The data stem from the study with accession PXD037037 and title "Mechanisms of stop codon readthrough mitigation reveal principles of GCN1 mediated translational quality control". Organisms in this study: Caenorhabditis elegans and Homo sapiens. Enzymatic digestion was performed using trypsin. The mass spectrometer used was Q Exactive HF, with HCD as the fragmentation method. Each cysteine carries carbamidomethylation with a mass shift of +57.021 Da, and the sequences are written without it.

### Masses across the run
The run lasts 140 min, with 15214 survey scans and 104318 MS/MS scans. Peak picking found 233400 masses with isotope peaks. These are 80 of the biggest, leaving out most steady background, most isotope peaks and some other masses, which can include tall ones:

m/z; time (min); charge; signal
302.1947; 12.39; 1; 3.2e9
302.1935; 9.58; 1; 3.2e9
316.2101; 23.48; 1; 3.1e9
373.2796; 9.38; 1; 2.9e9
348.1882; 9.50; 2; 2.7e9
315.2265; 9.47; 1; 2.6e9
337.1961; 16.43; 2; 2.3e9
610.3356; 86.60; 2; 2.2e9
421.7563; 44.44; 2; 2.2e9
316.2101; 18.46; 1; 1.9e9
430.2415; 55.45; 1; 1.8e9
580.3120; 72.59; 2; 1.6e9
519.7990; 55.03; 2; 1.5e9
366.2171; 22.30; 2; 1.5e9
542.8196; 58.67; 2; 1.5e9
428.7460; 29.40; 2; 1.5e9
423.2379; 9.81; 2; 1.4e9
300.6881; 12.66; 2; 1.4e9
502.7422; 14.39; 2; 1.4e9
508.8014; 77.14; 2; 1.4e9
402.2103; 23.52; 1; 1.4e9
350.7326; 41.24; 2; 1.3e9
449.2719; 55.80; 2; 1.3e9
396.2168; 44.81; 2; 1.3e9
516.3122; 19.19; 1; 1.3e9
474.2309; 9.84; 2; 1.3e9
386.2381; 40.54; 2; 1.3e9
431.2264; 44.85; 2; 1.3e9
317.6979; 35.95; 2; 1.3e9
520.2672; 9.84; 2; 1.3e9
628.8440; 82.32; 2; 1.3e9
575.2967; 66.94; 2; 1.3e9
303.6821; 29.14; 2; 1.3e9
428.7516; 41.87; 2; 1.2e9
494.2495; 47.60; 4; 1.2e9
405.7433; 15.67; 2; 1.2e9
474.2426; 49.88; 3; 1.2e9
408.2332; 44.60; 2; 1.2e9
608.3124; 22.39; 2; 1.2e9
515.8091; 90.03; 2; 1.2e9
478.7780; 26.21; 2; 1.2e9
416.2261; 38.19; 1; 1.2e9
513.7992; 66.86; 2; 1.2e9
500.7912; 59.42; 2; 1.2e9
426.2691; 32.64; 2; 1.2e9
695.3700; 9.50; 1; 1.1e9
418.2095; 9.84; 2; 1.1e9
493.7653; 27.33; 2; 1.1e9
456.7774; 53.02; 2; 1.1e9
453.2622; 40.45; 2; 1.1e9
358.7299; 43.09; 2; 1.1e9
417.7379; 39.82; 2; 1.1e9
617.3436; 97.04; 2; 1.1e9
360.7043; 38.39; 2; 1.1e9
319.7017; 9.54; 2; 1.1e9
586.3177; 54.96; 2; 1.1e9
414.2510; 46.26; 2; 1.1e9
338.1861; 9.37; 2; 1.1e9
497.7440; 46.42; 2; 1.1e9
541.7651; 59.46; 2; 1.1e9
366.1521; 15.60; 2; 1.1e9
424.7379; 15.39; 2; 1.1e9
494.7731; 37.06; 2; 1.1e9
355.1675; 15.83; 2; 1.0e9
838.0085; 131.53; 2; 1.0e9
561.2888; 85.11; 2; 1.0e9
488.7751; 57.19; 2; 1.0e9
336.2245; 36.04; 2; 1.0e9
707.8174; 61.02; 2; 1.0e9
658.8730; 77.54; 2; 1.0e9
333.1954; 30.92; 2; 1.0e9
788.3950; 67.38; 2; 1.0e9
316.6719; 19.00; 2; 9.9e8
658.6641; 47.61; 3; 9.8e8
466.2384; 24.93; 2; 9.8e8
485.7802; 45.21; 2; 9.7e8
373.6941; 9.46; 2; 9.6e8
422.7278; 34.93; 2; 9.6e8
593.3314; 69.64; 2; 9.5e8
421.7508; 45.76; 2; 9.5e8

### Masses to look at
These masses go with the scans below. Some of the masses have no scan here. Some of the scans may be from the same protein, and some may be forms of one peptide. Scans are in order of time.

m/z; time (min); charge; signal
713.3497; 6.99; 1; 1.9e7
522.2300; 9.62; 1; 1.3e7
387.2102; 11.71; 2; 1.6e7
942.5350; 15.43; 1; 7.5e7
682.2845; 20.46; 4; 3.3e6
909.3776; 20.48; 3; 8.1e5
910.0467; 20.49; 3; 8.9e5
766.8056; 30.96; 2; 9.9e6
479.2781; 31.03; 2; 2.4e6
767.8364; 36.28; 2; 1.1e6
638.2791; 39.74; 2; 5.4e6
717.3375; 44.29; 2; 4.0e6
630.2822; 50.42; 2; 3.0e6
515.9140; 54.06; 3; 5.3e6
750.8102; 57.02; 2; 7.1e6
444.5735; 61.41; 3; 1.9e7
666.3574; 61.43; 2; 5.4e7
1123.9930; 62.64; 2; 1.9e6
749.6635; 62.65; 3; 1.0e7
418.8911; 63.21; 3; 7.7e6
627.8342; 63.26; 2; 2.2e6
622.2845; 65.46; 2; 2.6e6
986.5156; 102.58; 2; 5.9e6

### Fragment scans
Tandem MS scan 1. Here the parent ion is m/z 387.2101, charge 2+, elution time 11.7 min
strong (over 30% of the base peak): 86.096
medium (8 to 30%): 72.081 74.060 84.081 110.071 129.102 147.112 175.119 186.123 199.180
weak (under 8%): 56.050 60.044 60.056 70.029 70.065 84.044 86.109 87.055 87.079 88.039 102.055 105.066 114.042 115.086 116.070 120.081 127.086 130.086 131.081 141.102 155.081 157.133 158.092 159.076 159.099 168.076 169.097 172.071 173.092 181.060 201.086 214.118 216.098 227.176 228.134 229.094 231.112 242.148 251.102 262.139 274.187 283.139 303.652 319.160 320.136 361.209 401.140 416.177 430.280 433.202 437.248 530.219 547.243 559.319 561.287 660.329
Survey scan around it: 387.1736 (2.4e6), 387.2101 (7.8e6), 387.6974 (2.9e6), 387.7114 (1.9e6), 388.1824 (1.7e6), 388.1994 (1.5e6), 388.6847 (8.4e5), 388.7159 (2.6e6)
Candidate: LLNNGDK
Reliability: 0.99
Source protein: NADH dehydrogenase [ubiquinone] iron-sulfur protein 8, mitochondrial (NDUFS8, O00217, Homo sapiens)
Fragment ions:
- 84.081: immonium K-NH3
- 86.096: immonium L/I
- 87.055: immonium N
- 88.039: immonium D
- 129.102: y1-H2O
- 130.086: y1-NH3
- 147.112: y1
- 172.071: internal NG
- 199.180: a2
- 227.176: b2
- 228.134: internal LN
- 229.094: internal NN
- 262.139: y2
- 319.160: y3
- 401.140: internal NNGD
- 416.177: y4-NH3
- 433.202: y4
- 437.248: b4-H2O
- 530.219: y5-NH3
- 547.243: y5
- 660.329: y6

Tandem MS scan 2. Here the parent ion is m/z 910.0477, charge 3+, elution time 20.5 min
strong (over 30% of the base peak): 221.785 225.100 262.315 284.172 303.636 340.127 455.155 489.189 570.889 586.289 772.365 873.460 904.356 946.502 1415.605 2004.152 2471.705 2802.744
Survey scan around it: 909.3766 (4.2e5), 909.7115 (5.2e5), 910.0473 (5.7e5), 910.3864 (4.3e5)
Candidate: HSDDNGQNHLEGQM(ox)NFNADSSQHK at M+2
Reliability: 0.75
Also possible: HSDDNGQNHLEGQM(ox)NFN(deam)ADSSQHK at M+1 (0.05)
A deamidated peptide is hard to tell from a heavier isotope of the unmodified one.
Source protein: Glycoprotein-N-acetylgalactosamine 3-beta-galactosyltransferase 1 (C1GALT1, Q9NS00, Homo sapiens)
Fragment ions for the leading candidate:
- 225.100: b2
- 284.172: y2
- 340.127: b3
- 455.155: b4
- 586.289: y5
- 772.365: y7

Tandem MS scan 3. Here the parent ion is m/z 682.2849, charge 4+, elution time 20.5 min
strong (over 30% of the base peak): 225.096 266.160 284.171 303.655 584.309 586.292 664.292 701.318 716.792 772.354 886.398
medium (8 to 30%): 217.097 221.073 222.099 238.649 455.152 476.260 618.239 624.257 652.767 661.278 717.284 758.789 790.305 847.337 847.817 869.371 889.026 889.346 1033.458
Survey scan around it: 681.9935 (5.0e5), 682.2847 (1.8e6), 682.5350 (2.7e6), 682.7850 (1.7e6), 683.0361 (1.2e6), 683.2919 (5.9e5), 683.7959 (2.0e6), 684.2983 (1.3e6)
Candidate: HSDDNGQNHLEGQM(ox)NFNADSSQHK
Reliability: 0.99
Source protein: Glycoprotein-N-acetylgalactosamine 3-beta-galactosyltransferase 1 (C1GALT1, Q9NS00, Homo sapiens)
Fragment ions:
- 225.096: b2
- 266.160: y2-H2O
- 284.171: y2
- 455.152: b4
- 586.292: y5
- 624.257: b11++
- 652.767: b12++
- 701.318: y6
- 716.792: b13++
- 772.354: y7
- 790.305: b14++
- 847.337: b15++
- 869.371: y8-NH3
- 886.398: y8
- 1033.458: y9

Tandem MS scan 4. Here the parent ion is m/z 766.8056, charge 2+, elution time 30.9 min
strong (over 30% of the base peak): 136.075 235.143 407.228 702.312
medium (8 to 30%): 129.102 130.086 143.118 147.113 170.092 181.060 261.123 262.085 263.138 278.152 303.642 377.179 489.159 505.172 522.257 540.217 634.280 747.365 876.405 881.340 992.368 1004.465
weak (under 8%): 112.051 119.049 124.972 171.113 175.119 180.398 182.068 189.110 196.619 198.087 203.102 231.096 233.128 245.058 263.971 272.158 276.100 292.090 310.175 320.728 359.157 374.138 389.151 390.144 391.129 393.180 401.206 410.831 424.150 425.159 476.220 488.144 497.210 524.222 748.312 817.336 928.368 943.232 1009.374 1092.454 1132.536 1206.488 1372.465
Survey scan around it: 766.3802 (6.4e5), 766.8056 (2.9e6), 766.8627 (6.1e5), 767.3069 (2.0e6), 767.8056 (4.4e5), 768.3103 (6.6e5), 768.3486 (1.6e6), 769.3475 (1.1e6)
Candidate: YVNM(ox)QDPEM(ox)DMK
Reliability: 0.99
Source protein: NADH dehydrogenase [ubiquinone] iron-sulfur protein 8, mitochondrial (NDUFS8, O00217, Homo sapiens)
Fragment ions:
- 129.102: y1-H2O
- 130.086: y1-NH3
- 136.075: immonium Y
- 147.113: y1
- 235.143: a2
- 261.123: y2-NH3
- 262.085: internal NM(ox)
- 263.138: b2
- 276.100: internal M(ox)Q
- 278.152: y2
- 374.138: internal PEM(ox)
- 377.179: b3
- 390.144: internal NM(ox)Q
- 391.129: internal M(ox)QD
- 393.180: y3
- 476.220: y4-CH4SO
- 505.172: internal NM(ox)QD
- 524.222: b4
- 540.217: y4
- 702.312: y6-CH4SO
- 748.312: y6-H2O
- 817.336: y7-CH4SO
- 881.340: y7
- 992.368: y8-NH3
Likely also present: AVTEQGAELSNEER [z=2] - b2 171.113, y1 175.119, b3 272.158, b4 401.206, y5 634.280, y6 747.365, y7 876.405, y9 1004.465

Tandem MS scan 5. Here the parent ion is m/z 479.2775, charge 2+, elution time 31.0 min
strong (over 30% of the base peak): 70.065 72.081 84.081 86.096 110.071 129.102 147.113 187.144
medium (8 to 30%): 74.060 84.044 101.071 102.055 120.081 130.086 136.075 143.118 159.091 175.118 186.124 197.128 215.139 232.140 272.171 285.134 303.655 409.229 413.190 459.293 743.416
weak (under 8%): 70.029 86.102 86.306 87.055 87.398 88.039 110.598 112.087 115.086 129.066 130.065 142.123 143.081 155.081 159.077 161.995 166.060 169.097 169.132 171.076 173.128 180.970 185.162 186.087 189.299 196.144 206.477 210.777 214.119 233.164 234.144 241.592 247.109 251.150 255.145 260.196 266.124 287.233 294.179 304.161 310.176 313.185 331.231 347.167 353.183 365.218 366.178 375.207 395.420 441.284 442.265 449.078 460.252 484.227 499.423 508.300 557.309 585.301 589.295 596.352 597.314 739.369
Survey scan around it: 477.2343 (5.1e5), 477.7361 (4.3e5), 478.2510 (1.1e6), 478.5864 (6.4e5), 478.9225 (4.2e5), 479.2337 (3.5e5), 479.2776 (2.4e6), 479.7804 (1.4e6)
Candidate: TIFHQALK
Reliability: 0.99
Source protein: Small ribosomal subunit protein uS7m (MRPS7, Q9Y2R9, Homo sapiens)
Fragment ions:
- 74.060: a1
- 84.044: immonium Q-NH3
- 84.081: immonium K-NH3
- 86.096: immonium L/I
- 101.071: immonium Q
- 110.071: immonium H
- 120.081: immonium F
- 129.102: y1-H2O
- 130.086: y1-NH3
- 147.113: y1
- 187.144: a2
- 197.128: b2-H2O
- 215.139: b2
- 260.196: y2
- 313.185: internal QAL
- 331.231: y3
- 413.190: internal FHQ
- 441.284: y4-H2O
- 442.265: y4-NH3
- 459.293: y4
- 484.227: internal FHQA
- 596.352: y5
- 743.416: y6

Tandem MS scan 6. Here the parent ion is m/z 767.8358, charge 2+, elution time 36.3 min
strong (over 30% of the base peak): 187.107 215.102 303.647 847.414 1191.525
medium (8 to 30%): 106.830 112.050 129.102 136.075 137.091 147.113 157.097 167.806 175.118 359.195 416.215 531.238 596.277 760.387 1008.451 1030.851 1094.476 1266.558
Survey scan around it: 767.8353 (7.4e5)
Candidate: DVEPSCSGSSLGPDK
Reliability: 0.99
Source protein: Peroxynitrite isomerase THAP4 (THAP4, Q8WY91, Homo sapiens)
Fragment ions:
- 129.102: y1-H2O
- 147.113: y1
- 187.107: a2
- 215.102: b2
- 359.195: y3
- 416.215: y4
- 596.277: y12++
- 760.387: y8
- 847.414: y9
- 1094.476: y11
- 1191.525: y12

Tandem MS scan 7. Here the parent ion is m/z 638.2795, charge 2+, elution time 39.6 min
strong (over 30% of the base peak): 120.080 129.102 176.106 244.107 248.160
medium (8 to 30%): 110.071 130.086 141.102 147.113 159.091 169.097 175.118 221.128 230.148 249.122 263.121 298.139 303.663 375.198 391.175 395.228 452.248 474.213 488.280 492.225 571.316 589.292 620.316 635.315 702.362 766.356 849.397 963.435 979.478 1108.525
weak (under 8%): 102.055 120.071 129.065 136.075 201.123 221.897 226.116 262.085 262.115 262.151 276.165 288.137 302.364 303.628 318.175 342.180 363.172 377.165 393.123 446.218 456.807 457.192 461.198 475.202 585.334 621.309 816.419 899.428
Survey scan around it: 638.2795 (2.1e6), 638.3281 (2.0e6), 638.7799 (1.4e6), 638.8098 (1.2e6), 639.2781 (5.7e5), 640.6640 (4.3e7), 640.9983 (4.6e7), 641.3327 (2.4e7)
Candidate: FTNM(ox)MM(ox)IGGNK
Reliability: 0.85
Also possible: FTNM(ox)M(ox)MIGGNK (0.10)
The site of the modification is ambiguous.
Source protein: Small ribosomal subunit protein uS7m (MRPS7, Q9Y2R9, Homo sapiens)
Fragment ions for the leading candidate:
- 120.080: immonium F
- 129.102: y1-H2O
- 130.086: y1-NH3
- 147.113: y1
- 221.128: a2
- 249.122: b2
- 318.175: y3
- 375.198: y4
- 393.123: internal NM(ox)M
- 457.192: y8++
- 488.280: y5
- 571.316: y6-CH4SO
- 635.315: y6
- 702.362: y7-CH4SO
- 766.356: y7
- 849.397: y8-CH4SO
- 963.435: y9-CH4SO

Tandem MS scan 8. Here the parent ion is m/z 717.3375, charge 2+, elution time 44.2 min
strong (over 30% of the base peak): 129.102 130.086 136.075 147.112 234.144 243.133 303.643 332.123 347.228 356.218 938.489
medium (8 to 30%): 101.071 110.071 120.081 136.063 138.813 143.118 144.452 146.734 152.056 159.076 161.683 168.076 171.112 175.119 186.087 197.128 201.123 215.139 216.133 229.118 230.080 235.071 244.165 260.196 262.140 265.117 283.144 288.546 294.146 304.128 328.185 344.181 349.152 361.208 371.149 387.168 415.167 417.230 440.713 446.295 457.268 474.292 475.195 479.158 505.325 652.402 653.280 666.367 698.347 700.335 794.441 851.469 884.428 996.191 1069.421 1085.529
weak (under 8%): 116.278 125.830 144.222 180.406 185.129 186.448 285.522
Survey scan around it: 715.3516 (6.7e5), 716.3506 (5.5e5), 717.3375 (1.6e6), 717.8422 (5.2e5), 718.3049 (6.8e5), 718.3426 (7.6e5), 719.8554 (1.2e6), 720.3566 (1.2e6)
Candidate: QGYM(ox)SGGAGYVLSK
Reliability: 0.99
Source protein: Glycoprotein-N-acetylgalactosamine 3-beta-galactosyltransferase 1 (C1GALT1, Q9NS00, Homo sapiens)
Fragment ions:
- 101.071: a1
- 129.102: y1-H2O
- 130.086: y1-NH3
- 136.075: immonium Y
- 147.112: y1
- 168.076: b2-H2O
- 186.087: b2
- 201.123: internal LS
- 216.133: y2-H2O
- 234.144: y2
- 332.123: b3-NH3
- 347.228: y3
- 349.152: b3
- 417.230: y9-H2O++
- 446.295: y4
- 479.158: b4-NH3
- 794.441: y8
- 851.469: y9
- 938.489: y10
- 1085.529: y11

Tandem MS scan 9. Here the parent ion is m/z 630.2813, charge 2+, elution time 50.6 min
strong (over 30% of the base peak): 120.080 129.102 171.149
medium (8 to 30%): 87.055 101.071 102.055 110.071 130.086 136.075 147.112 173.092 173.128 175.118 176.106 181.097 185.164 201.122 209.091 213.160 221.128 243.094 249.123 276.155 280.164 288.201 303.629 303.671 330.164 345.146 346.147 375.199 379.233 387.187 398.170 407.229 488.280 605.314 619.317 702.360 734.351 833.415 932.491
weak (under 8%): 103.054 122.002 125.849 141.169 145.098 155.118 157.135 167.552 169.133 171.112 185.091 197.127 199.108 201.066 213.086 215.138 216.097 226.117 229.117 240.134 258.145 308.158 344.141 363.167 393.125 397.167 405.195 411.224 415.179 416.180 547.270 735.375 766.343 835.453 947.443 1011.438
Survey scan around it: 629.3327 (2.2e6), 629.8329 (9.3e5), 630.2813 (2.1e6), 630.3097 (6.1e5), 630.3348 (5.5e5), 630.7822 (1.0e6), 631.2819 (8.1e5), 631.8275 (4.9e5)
Compared with scan 7, this peptide measures about 16.00 Da lighter. The peaks in common include scan 7's b2, y1, y4, y5 and y7. Shifted by that mass: that scan's y6 to 619.317.
Candidate: FTNMM(ox)MIGGNK
Reliability: 0.75
Also possible: FTNM(ox)MMIGGNK (0.15); FTNMMM(ox)IGGNK (0.05)
The site of the modification is ambiguous.
Source protein: Small ribosomal subunit protein uS7m (MRPS7, Q9Y2R9, Homo sapiens)
Fragment ions for the leading candidate:
- 87.055: immonium N
- 120.080: immonium F
- 129.102: y1-H2O
- 130.086: y1-NH3
- 147.112: y1
- 221.128: a2
- 249.123: b2
- 346.147: b3-NH3
- 363.167: b3
- 375.199: y4
- 393.125: internal NMM(ox)
- 488.280: y5
- 619.317: y6
- 702.360: y7-CH4SO
- 766.343: y7
- 947.443: y9-CH4SO
- 1011.438: y9
Likely also present: EPVVVETVEEK [z=2] - y2 276.155, y3 405.195, y5 605.314, y6 734.351, y8 932.491

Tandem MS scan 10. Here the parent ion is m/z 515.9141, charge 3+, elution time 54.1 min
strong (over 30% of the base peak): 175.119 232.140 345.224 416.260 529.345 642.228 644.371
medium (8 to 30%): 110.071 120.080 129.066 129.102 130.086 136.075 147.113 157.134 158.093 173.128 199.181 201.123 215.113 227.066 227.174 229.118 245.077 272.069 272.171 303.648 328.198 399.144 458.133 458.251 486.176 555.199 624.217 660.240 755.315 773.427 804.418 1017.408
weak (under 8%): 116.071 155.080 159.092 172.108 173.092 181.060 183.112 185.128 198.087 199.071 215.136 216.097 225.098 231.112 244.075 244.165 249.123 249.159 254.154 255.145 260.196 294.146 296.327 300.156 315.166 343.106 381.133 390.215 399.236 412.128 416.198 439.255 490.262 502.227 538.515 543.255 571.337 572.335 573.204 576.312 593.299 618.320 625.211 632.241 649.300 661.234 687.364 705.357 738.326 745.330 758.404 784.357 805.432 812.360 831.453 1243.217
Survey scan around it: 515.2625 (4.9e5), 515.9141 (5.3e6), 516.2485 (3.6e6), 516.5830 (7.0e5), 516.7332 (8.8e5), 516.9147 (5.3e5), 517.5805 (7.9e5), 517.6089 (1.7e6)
Candidate: CTHSSSIEDLALGR
Reliability: 0.99
Source protein: Glycoprotein-N-acetylgalactosamine 3-beta-galactosyltransferase 1 (C1GALT1, Q9NS00, Homo sapiens)
Fragment ions:
- 110.071: immonium H
- 157.134: internal LA-CO
- 158.093: y1-NH3
- 173.128: internal SI-CO
- 175.119: y1
- 183.112: internal SI-H2O
- 185.128: internal LA
- 201.123: internal SI
- 215.113: y2-NH3
- 225.098: internal HS
- 227.066: internal ED-H2O
- 229.118: internal DL
- 232.140: y2
- 244.075: b2-H2O
- 245.077: internal ED
- 300.156: internal DLA
- 328.198: y3-NH3
- 345.224: y3
- 381.133: b3-H2O
- 399.144: b3
- 399.236: y4-NH3
- 416.260: y4
- 486.176: b4
- 529.345: y5
- 555.199: b5-H2O
- 573.204: b5
- 632.241: a6
- 642.228: b6-H2O
- 644.371: y6
- 660.240: b6
- 755.315: b7-H2O

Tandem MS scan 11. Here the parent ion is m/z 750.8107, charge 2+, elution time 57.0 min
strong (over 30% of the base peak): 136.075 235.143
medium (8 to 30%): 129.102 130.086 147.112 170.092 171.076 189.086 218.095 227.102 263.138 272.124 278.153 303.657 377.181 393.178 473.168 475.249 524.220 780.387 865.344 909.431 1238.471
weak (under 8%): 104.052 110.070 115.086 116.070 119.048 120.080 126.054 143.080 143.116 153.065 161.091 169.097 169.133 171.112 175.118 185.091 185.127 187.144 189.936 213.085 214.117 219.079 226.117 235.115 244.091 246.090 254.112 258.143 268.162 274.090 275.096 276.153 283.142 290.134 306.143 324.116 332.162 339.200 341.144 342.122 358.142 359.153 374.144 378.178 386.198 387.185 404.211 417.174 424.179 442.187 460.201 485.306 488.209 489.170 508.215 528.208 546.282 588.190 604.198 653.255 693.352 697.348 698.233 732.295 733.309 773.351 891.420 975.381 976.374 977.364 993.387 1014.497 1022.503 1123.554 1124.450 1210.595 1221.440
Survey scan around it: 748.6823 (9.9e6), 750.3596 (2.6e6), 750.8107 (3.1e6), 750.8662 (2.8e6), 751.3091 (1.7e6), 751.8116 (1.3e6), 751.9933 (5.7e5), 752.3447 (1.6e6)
Against scan 4, this peptide measures about 31.99 Da lighter. Shared peaks include scan 4's b2, b3, y1, y2 and y3.
Candidate: YVNMQDPEMDMK
Reliability: 0.99
Source protein: NADH dehydrogenase [ubiquinone] iron-sulfur protein 8, mitochondrial (NDUFS8, O00217, Homo sapiens)
Fragment ions:
- 104.052: immonium M
- 129.102: y1-H2O
- 130.086: y1-NH3
- 136.075: immonium Y
- 147.112: y1
- 185.091: internal DP-CO
- 213.085: internal DP
- 214.117: internal VN
- 218.095: internal NM-CO
- 227.102: internal PE
- 235.143: a2
- 244.091: internal QD
- 246.090: internal NM
- 263.138: b2
- 278.153: y2
- 341.144: internal QDP
- 358.142: internal PEM
- 377.181: b3
- 393.178: y3
- 473.168: internal DPEM
- 508.215: b4
- 524.220: y4
- 653.255: y5
- 732.295: y6-H2O
- 733.309: b6-H2O
- 865.344: y7
- 975.381: y8-H2O
- 976.374: y8-NH3
- 993.387: y8
- 1124.450: y9
- 1221.440: y10-NH3
- 1238.471: y10
Likely also present: STTSTIESFAAQEK [z=2] - b2 189.086, y2 276.153, b3 290.134, y3 404.211, y4 475.249, y6 693.352, y7 780.387, y8 909.431, y10 1123.554, y11 1210.595

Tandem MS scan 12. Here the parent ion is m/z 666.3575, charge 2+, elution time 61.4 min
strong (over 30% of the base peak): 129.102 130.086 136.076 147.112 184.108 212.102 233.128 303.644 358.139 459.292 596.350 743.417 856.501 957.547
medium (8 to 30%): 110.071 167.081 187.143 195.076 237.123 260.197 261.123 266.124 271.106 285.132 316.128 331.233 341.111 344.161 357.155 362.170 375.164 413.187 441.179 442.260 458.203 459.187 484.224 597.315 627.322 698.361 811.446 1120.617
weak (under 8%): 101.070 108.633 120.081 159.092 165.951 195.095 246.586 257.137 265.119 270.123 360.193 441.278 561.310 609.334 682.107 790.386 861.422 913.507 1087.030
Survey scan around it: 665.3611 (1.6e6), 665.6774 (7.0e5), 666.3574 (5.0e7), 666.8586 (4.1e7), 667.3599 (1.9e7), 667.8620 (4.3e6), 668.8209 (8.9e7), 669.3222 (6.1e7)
Relative to scan 5, this peptide measures about 374.16 Da heavier. The peaks in common include scan 5's y1, y2, y3, y4, y5 and y6.
Candidate: NPYTIFHQALK
Reliability: 0.99
Source protein: Small ribosomal subunit protein uS7m (MRPS7, Q9Y2R9, Homo sapiens)
Fragment ions:
- 101.070: immonium Q
- 110.071: immonium H
- 120.081: immonium F
- 129.102: y1-H2O
- 130.086: y1-NH3
- 136.076: immonium Y
- 147.112: y1
- 184.108: a2
- 195.076: b2-NH3
- 212.102: b2
- 233.128: internal PY-CO
- 237.123: internal YT-CO
- 257.137: internal FH-CO
- 260.197: y2
- 261.123: internal PY
- 265.119: internal YT
- 266.124: internal HQ
- 285.132: internal FH
- 331.233: y3
- 344.161: internal PYT-H2O
- 357.155: b3-H2O
- 358.139: b3-NH3
- 362.170: internal PYT
- 375.164: b3
- 441.278: y4-H2O
- 442.260: y4-NH3
- 458.203: b4-H2O
- 459.187: b4-NH3
- 459.292: y4
- 596.350: y5
- 609.334: y10++
- 743.417: y6
- 856.501: y7
- 957.547: y8
- 1120.617: y9

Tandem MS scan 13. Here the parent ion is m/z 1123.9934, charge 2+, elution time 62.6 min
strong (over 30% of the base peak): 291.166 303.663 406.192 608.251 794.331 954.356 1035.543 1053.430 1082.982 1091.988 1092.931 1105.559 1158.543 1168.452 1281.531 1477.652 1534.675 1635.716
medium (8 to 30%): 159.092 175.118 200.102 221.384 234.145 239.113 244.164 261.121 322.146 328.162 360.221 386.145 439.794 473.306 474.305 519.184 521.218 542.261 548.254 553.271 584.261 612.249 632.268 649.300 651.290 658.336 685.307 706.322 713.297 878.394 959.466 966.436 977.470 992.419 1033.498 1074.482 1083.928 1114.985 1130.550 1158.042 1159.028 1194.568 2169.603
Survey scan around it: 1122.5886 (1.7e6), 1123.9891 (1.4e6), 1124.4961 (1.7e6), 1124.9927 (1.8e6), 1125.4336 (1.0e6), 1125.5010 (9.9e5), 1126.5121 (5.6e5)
Candidate: AQQM(ox)HTGPVLDVCWSDDGSK
Reliability: 0.99
Source protein: mRNA export factor RAE1 (RAE1, P78406, Homo sapiens)
Fragment ions:
- 159.092: immonium W
- 200.102: b2
- 234.145: y2
- 239.113: internal HT
- 291.166: y3
- 328.162: b3
- 386.145: internal M(ox)HT
- 406.192: y4
- 521.218: y5
- 548.254: b5-CH4SO
- 584.261: a5
- 608.251: y6
- 612.249: b5
- 632.268: y11-H2O++
- 649.300: b6-CH4SO
- 685.307: a6
- 706.322: b7-CH4SO
- 713.297: b6
- 794.331: y7
- 878.394: y16-NH3++
- 954.356: y8
- 966.436: b9
- 1053.430: y9
- 1091.988: prec-CH4SO++
- 1114.985: prec-H2O++
- 1130.550: b11-CH4SO
- 1168.452: y10
- 1194.568: b11
- 1281.531: y11
- 1477.652: y13
- 1534.675: y14
- 1635.716: y15

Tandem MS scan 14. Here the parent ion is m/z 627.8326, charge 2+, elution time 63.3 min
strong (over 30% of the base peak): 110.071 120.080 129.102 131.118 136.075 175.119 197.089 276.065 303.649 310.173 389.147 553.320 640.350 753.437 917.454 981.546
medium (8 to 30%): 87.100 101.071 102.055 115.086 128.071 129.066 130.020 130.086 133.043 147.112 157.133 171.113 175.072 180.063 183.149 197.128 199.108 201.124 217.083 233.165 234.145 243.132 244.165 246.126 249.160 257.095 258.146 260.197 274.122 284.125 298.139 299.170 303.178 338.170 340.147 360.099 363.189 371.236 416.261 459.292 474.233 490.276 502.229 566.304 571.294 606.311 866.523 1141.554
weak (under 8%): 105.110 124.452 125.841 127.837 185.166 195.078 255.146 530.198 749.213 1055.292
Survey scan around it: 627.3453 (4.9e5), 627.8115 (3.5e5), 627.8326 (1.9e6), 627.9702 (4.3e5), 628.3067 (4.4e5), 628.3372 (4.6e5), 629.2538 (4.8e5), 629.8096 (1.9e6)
Candidate: LCDLLSHLQR
Reliability: 0.99
Source protein: Isoform 2 of Caspase recruitment domain-containing protein 19 (CARD19, Q96LW7-2, Homo sapiens) (or a close relative)
Fragment ions:
- 101.071: immonium Q
- 110.071: immonium H
- 133.043: immonium C(cam)
- 175.119: y1
- 246.126: a2
- 274.122: b2
- 303.178: y2
- 389.147: b3
- 416.261: y3
- 502.229: b4
- 553.320: y4
- 571.294: y9++
- 640.350: y5
- 753.437: y6
- 866.523: y7
- 981.546: y8

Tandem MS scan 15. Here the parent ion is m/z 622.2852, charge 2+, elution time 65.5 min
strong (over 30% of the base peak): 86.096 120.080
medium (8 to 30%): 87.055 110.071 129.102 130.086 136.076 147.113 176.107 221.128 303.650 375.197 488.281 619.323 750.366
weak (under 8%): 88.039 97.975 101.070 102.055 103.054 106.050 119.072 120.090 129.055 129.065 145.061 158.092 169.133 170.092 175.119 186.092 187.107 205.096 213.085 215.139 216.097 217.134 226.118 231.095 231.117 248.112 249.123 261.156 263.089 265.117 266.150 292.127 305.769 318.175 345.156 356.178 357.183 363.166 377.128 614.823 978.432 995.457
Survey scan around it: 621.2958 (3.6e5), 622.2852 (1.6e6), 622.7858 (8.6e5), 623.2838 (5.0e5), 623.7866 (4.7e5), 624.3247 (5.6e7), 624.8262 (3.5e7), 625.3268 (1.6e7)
Relative to scan 7, this peptide measures about 31.99 Da lighter. Recurring here: scan 7's b2, y1, y3, y4 and y5.
Candidate: FTNMMMIGGNK
Reliability: 0.99
Source protein: Small ribosomal subunit protein uS7m (MRPS7, Q9Y2R9, Homo sapiens)
Fragment ions:
- 86.096: immonium L/I
- 87.055: immonium N
- 120.080: immonium F
- 129.102: y1-H2O
- 130.086: y1-NH3
- 147.113: y1
- 216.097: internal TN
- 221.128: a2
- 231.117: b2-H2O
- 249.123: b2
- 261.156: y2
- 263.089: internal MM
- 318.175: y3
- 345.156: b3-H2O
- 363.166: b3
- 375.197: y4
- 377.128: internal NMM
- 488.281: y5
- 619.323: y6
- 750.366: y7
- 978.432: y9-NH3
- 995.457: y9

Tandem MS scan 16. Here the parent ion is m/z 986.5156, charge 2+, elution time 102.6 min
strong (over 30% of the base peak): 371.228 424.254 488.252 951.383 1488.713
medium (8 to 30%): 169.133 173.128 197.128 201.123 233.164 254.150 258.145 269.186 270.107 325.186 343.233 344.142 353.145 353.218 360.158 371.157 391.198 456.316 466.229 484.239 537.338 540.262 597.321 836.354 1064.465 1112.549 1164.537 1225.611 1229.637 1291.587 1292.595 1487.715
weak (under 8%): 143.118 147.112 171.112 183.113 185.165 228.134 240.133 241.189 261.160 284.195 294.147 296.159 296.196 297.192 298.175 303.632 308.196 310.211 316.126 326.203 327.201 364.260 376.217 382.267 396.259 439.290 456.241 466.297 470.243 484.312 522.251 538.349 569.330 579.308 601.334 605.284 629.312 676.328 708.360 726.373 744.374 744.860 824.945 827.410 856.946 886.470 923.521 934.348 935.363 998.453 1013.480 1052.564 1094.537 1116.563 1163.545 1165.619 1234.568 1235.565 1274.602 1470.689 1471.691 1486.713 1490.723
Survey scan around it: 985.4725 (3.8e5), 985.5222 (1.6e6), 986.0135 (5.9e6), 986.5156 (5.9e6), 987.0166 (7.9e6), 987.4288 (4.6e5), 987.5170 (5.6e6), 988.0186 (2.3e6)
Candidate: unknown
Seems to contain ions of: IFPGDTILETGEVIPPM(ox)K [z=2] - y1 147.112, b2 261.160, y2 294.147, y3 391.198, y4 488.252, y5 601.334, y8 886.470, y10 1116.563, y11 1229.637

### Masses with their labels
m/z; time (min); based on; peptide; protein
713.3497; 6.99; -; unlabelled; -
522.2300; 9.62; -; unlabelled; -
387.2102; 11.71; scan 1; LLNNGDK; NDUFS8
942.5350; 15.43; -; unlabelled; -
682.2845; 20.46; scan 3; HSDDNGQNHLEGQM(ox)NFNADSSQHK; C1GALT1
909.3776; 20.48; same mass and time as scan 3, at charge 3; HSDDNGQNHLEGQM(ox)NFNADSSQHK; C1GALT1
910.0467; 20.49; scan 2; HSDDNGQNHLEGQM(ox)NFNADSSQHK at M+2 (uncertain); C1GALT1
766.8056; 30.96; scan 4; YVNM(ox)QDPEM(ox)DMK; NDUFS8
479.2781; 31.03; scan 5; TIFHQALK; MRPS7
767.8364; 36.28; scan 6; DVEPSCSGSSLGPDK; THAP4
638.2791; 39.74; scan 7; FTNM(ox)MM(ox)IGGNK (site uncertain); MRPS7
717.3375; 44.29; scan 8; QGYM(ox)SGGAGYVLSK; C1GALT1
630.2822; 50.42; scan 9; FTNMM(ox)MIGGNK (site uncertain); MRPS7
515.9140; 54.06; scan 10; CTHSSSIEDLALGR; C1GALT1
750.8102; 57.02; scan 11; YVNMQDPEMDMK; NDUFS8
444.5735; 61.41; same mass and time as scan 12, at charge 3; NPYTIFHQALK; MRPS7
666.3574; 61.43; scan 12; NPYTIFHQALK; MRPS7
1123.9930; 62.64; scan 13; AQQM(ox)HTGPVLDVCWSDDGSK; RAE1
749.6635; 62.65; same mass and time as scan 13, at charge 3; AQQM(ox)HTGPVLDVCWSDDGSK; RAE1
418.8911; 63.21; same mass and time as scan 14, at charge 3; LCDLLSHLQR; CARD19 (or a close relative)
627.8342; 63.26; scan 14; LCDLLSHLQR; CARD19 (or a close relative)
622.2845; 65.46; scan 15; FTNMMMIGGNK; MRPS7
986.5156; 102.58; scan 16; unlabelled; -

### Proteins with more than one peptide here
- Scans 1, 4 and 11: 2 peptides of NADH dehydrogenase [ubiquinone] iron-sulfur protein 8, mitochondrial (NDUFS8, O00217, Homo sapiens). These scans cover residues 38-49 and 188-194 of its 210 residues.
- Scans 2, 3, 8 and 10: 3 peptides of Glycoprotein-N-acetylgalactosamine 3-beta-galactosyltransferase 1 (C1GALT1, Q9NS00, Homo sapiens). These scans cover residues 50-73, 204-217 and 232-245 of its 363 residues.
- Scans 5, 7, 9, 12 and 15: 3 peptides of Small ribosomal subunit protein uS7m (MRPS7, Q9Y2R9, Homo sapiens). These scans cover residues 94-104 and 140-150 of its 242 residues.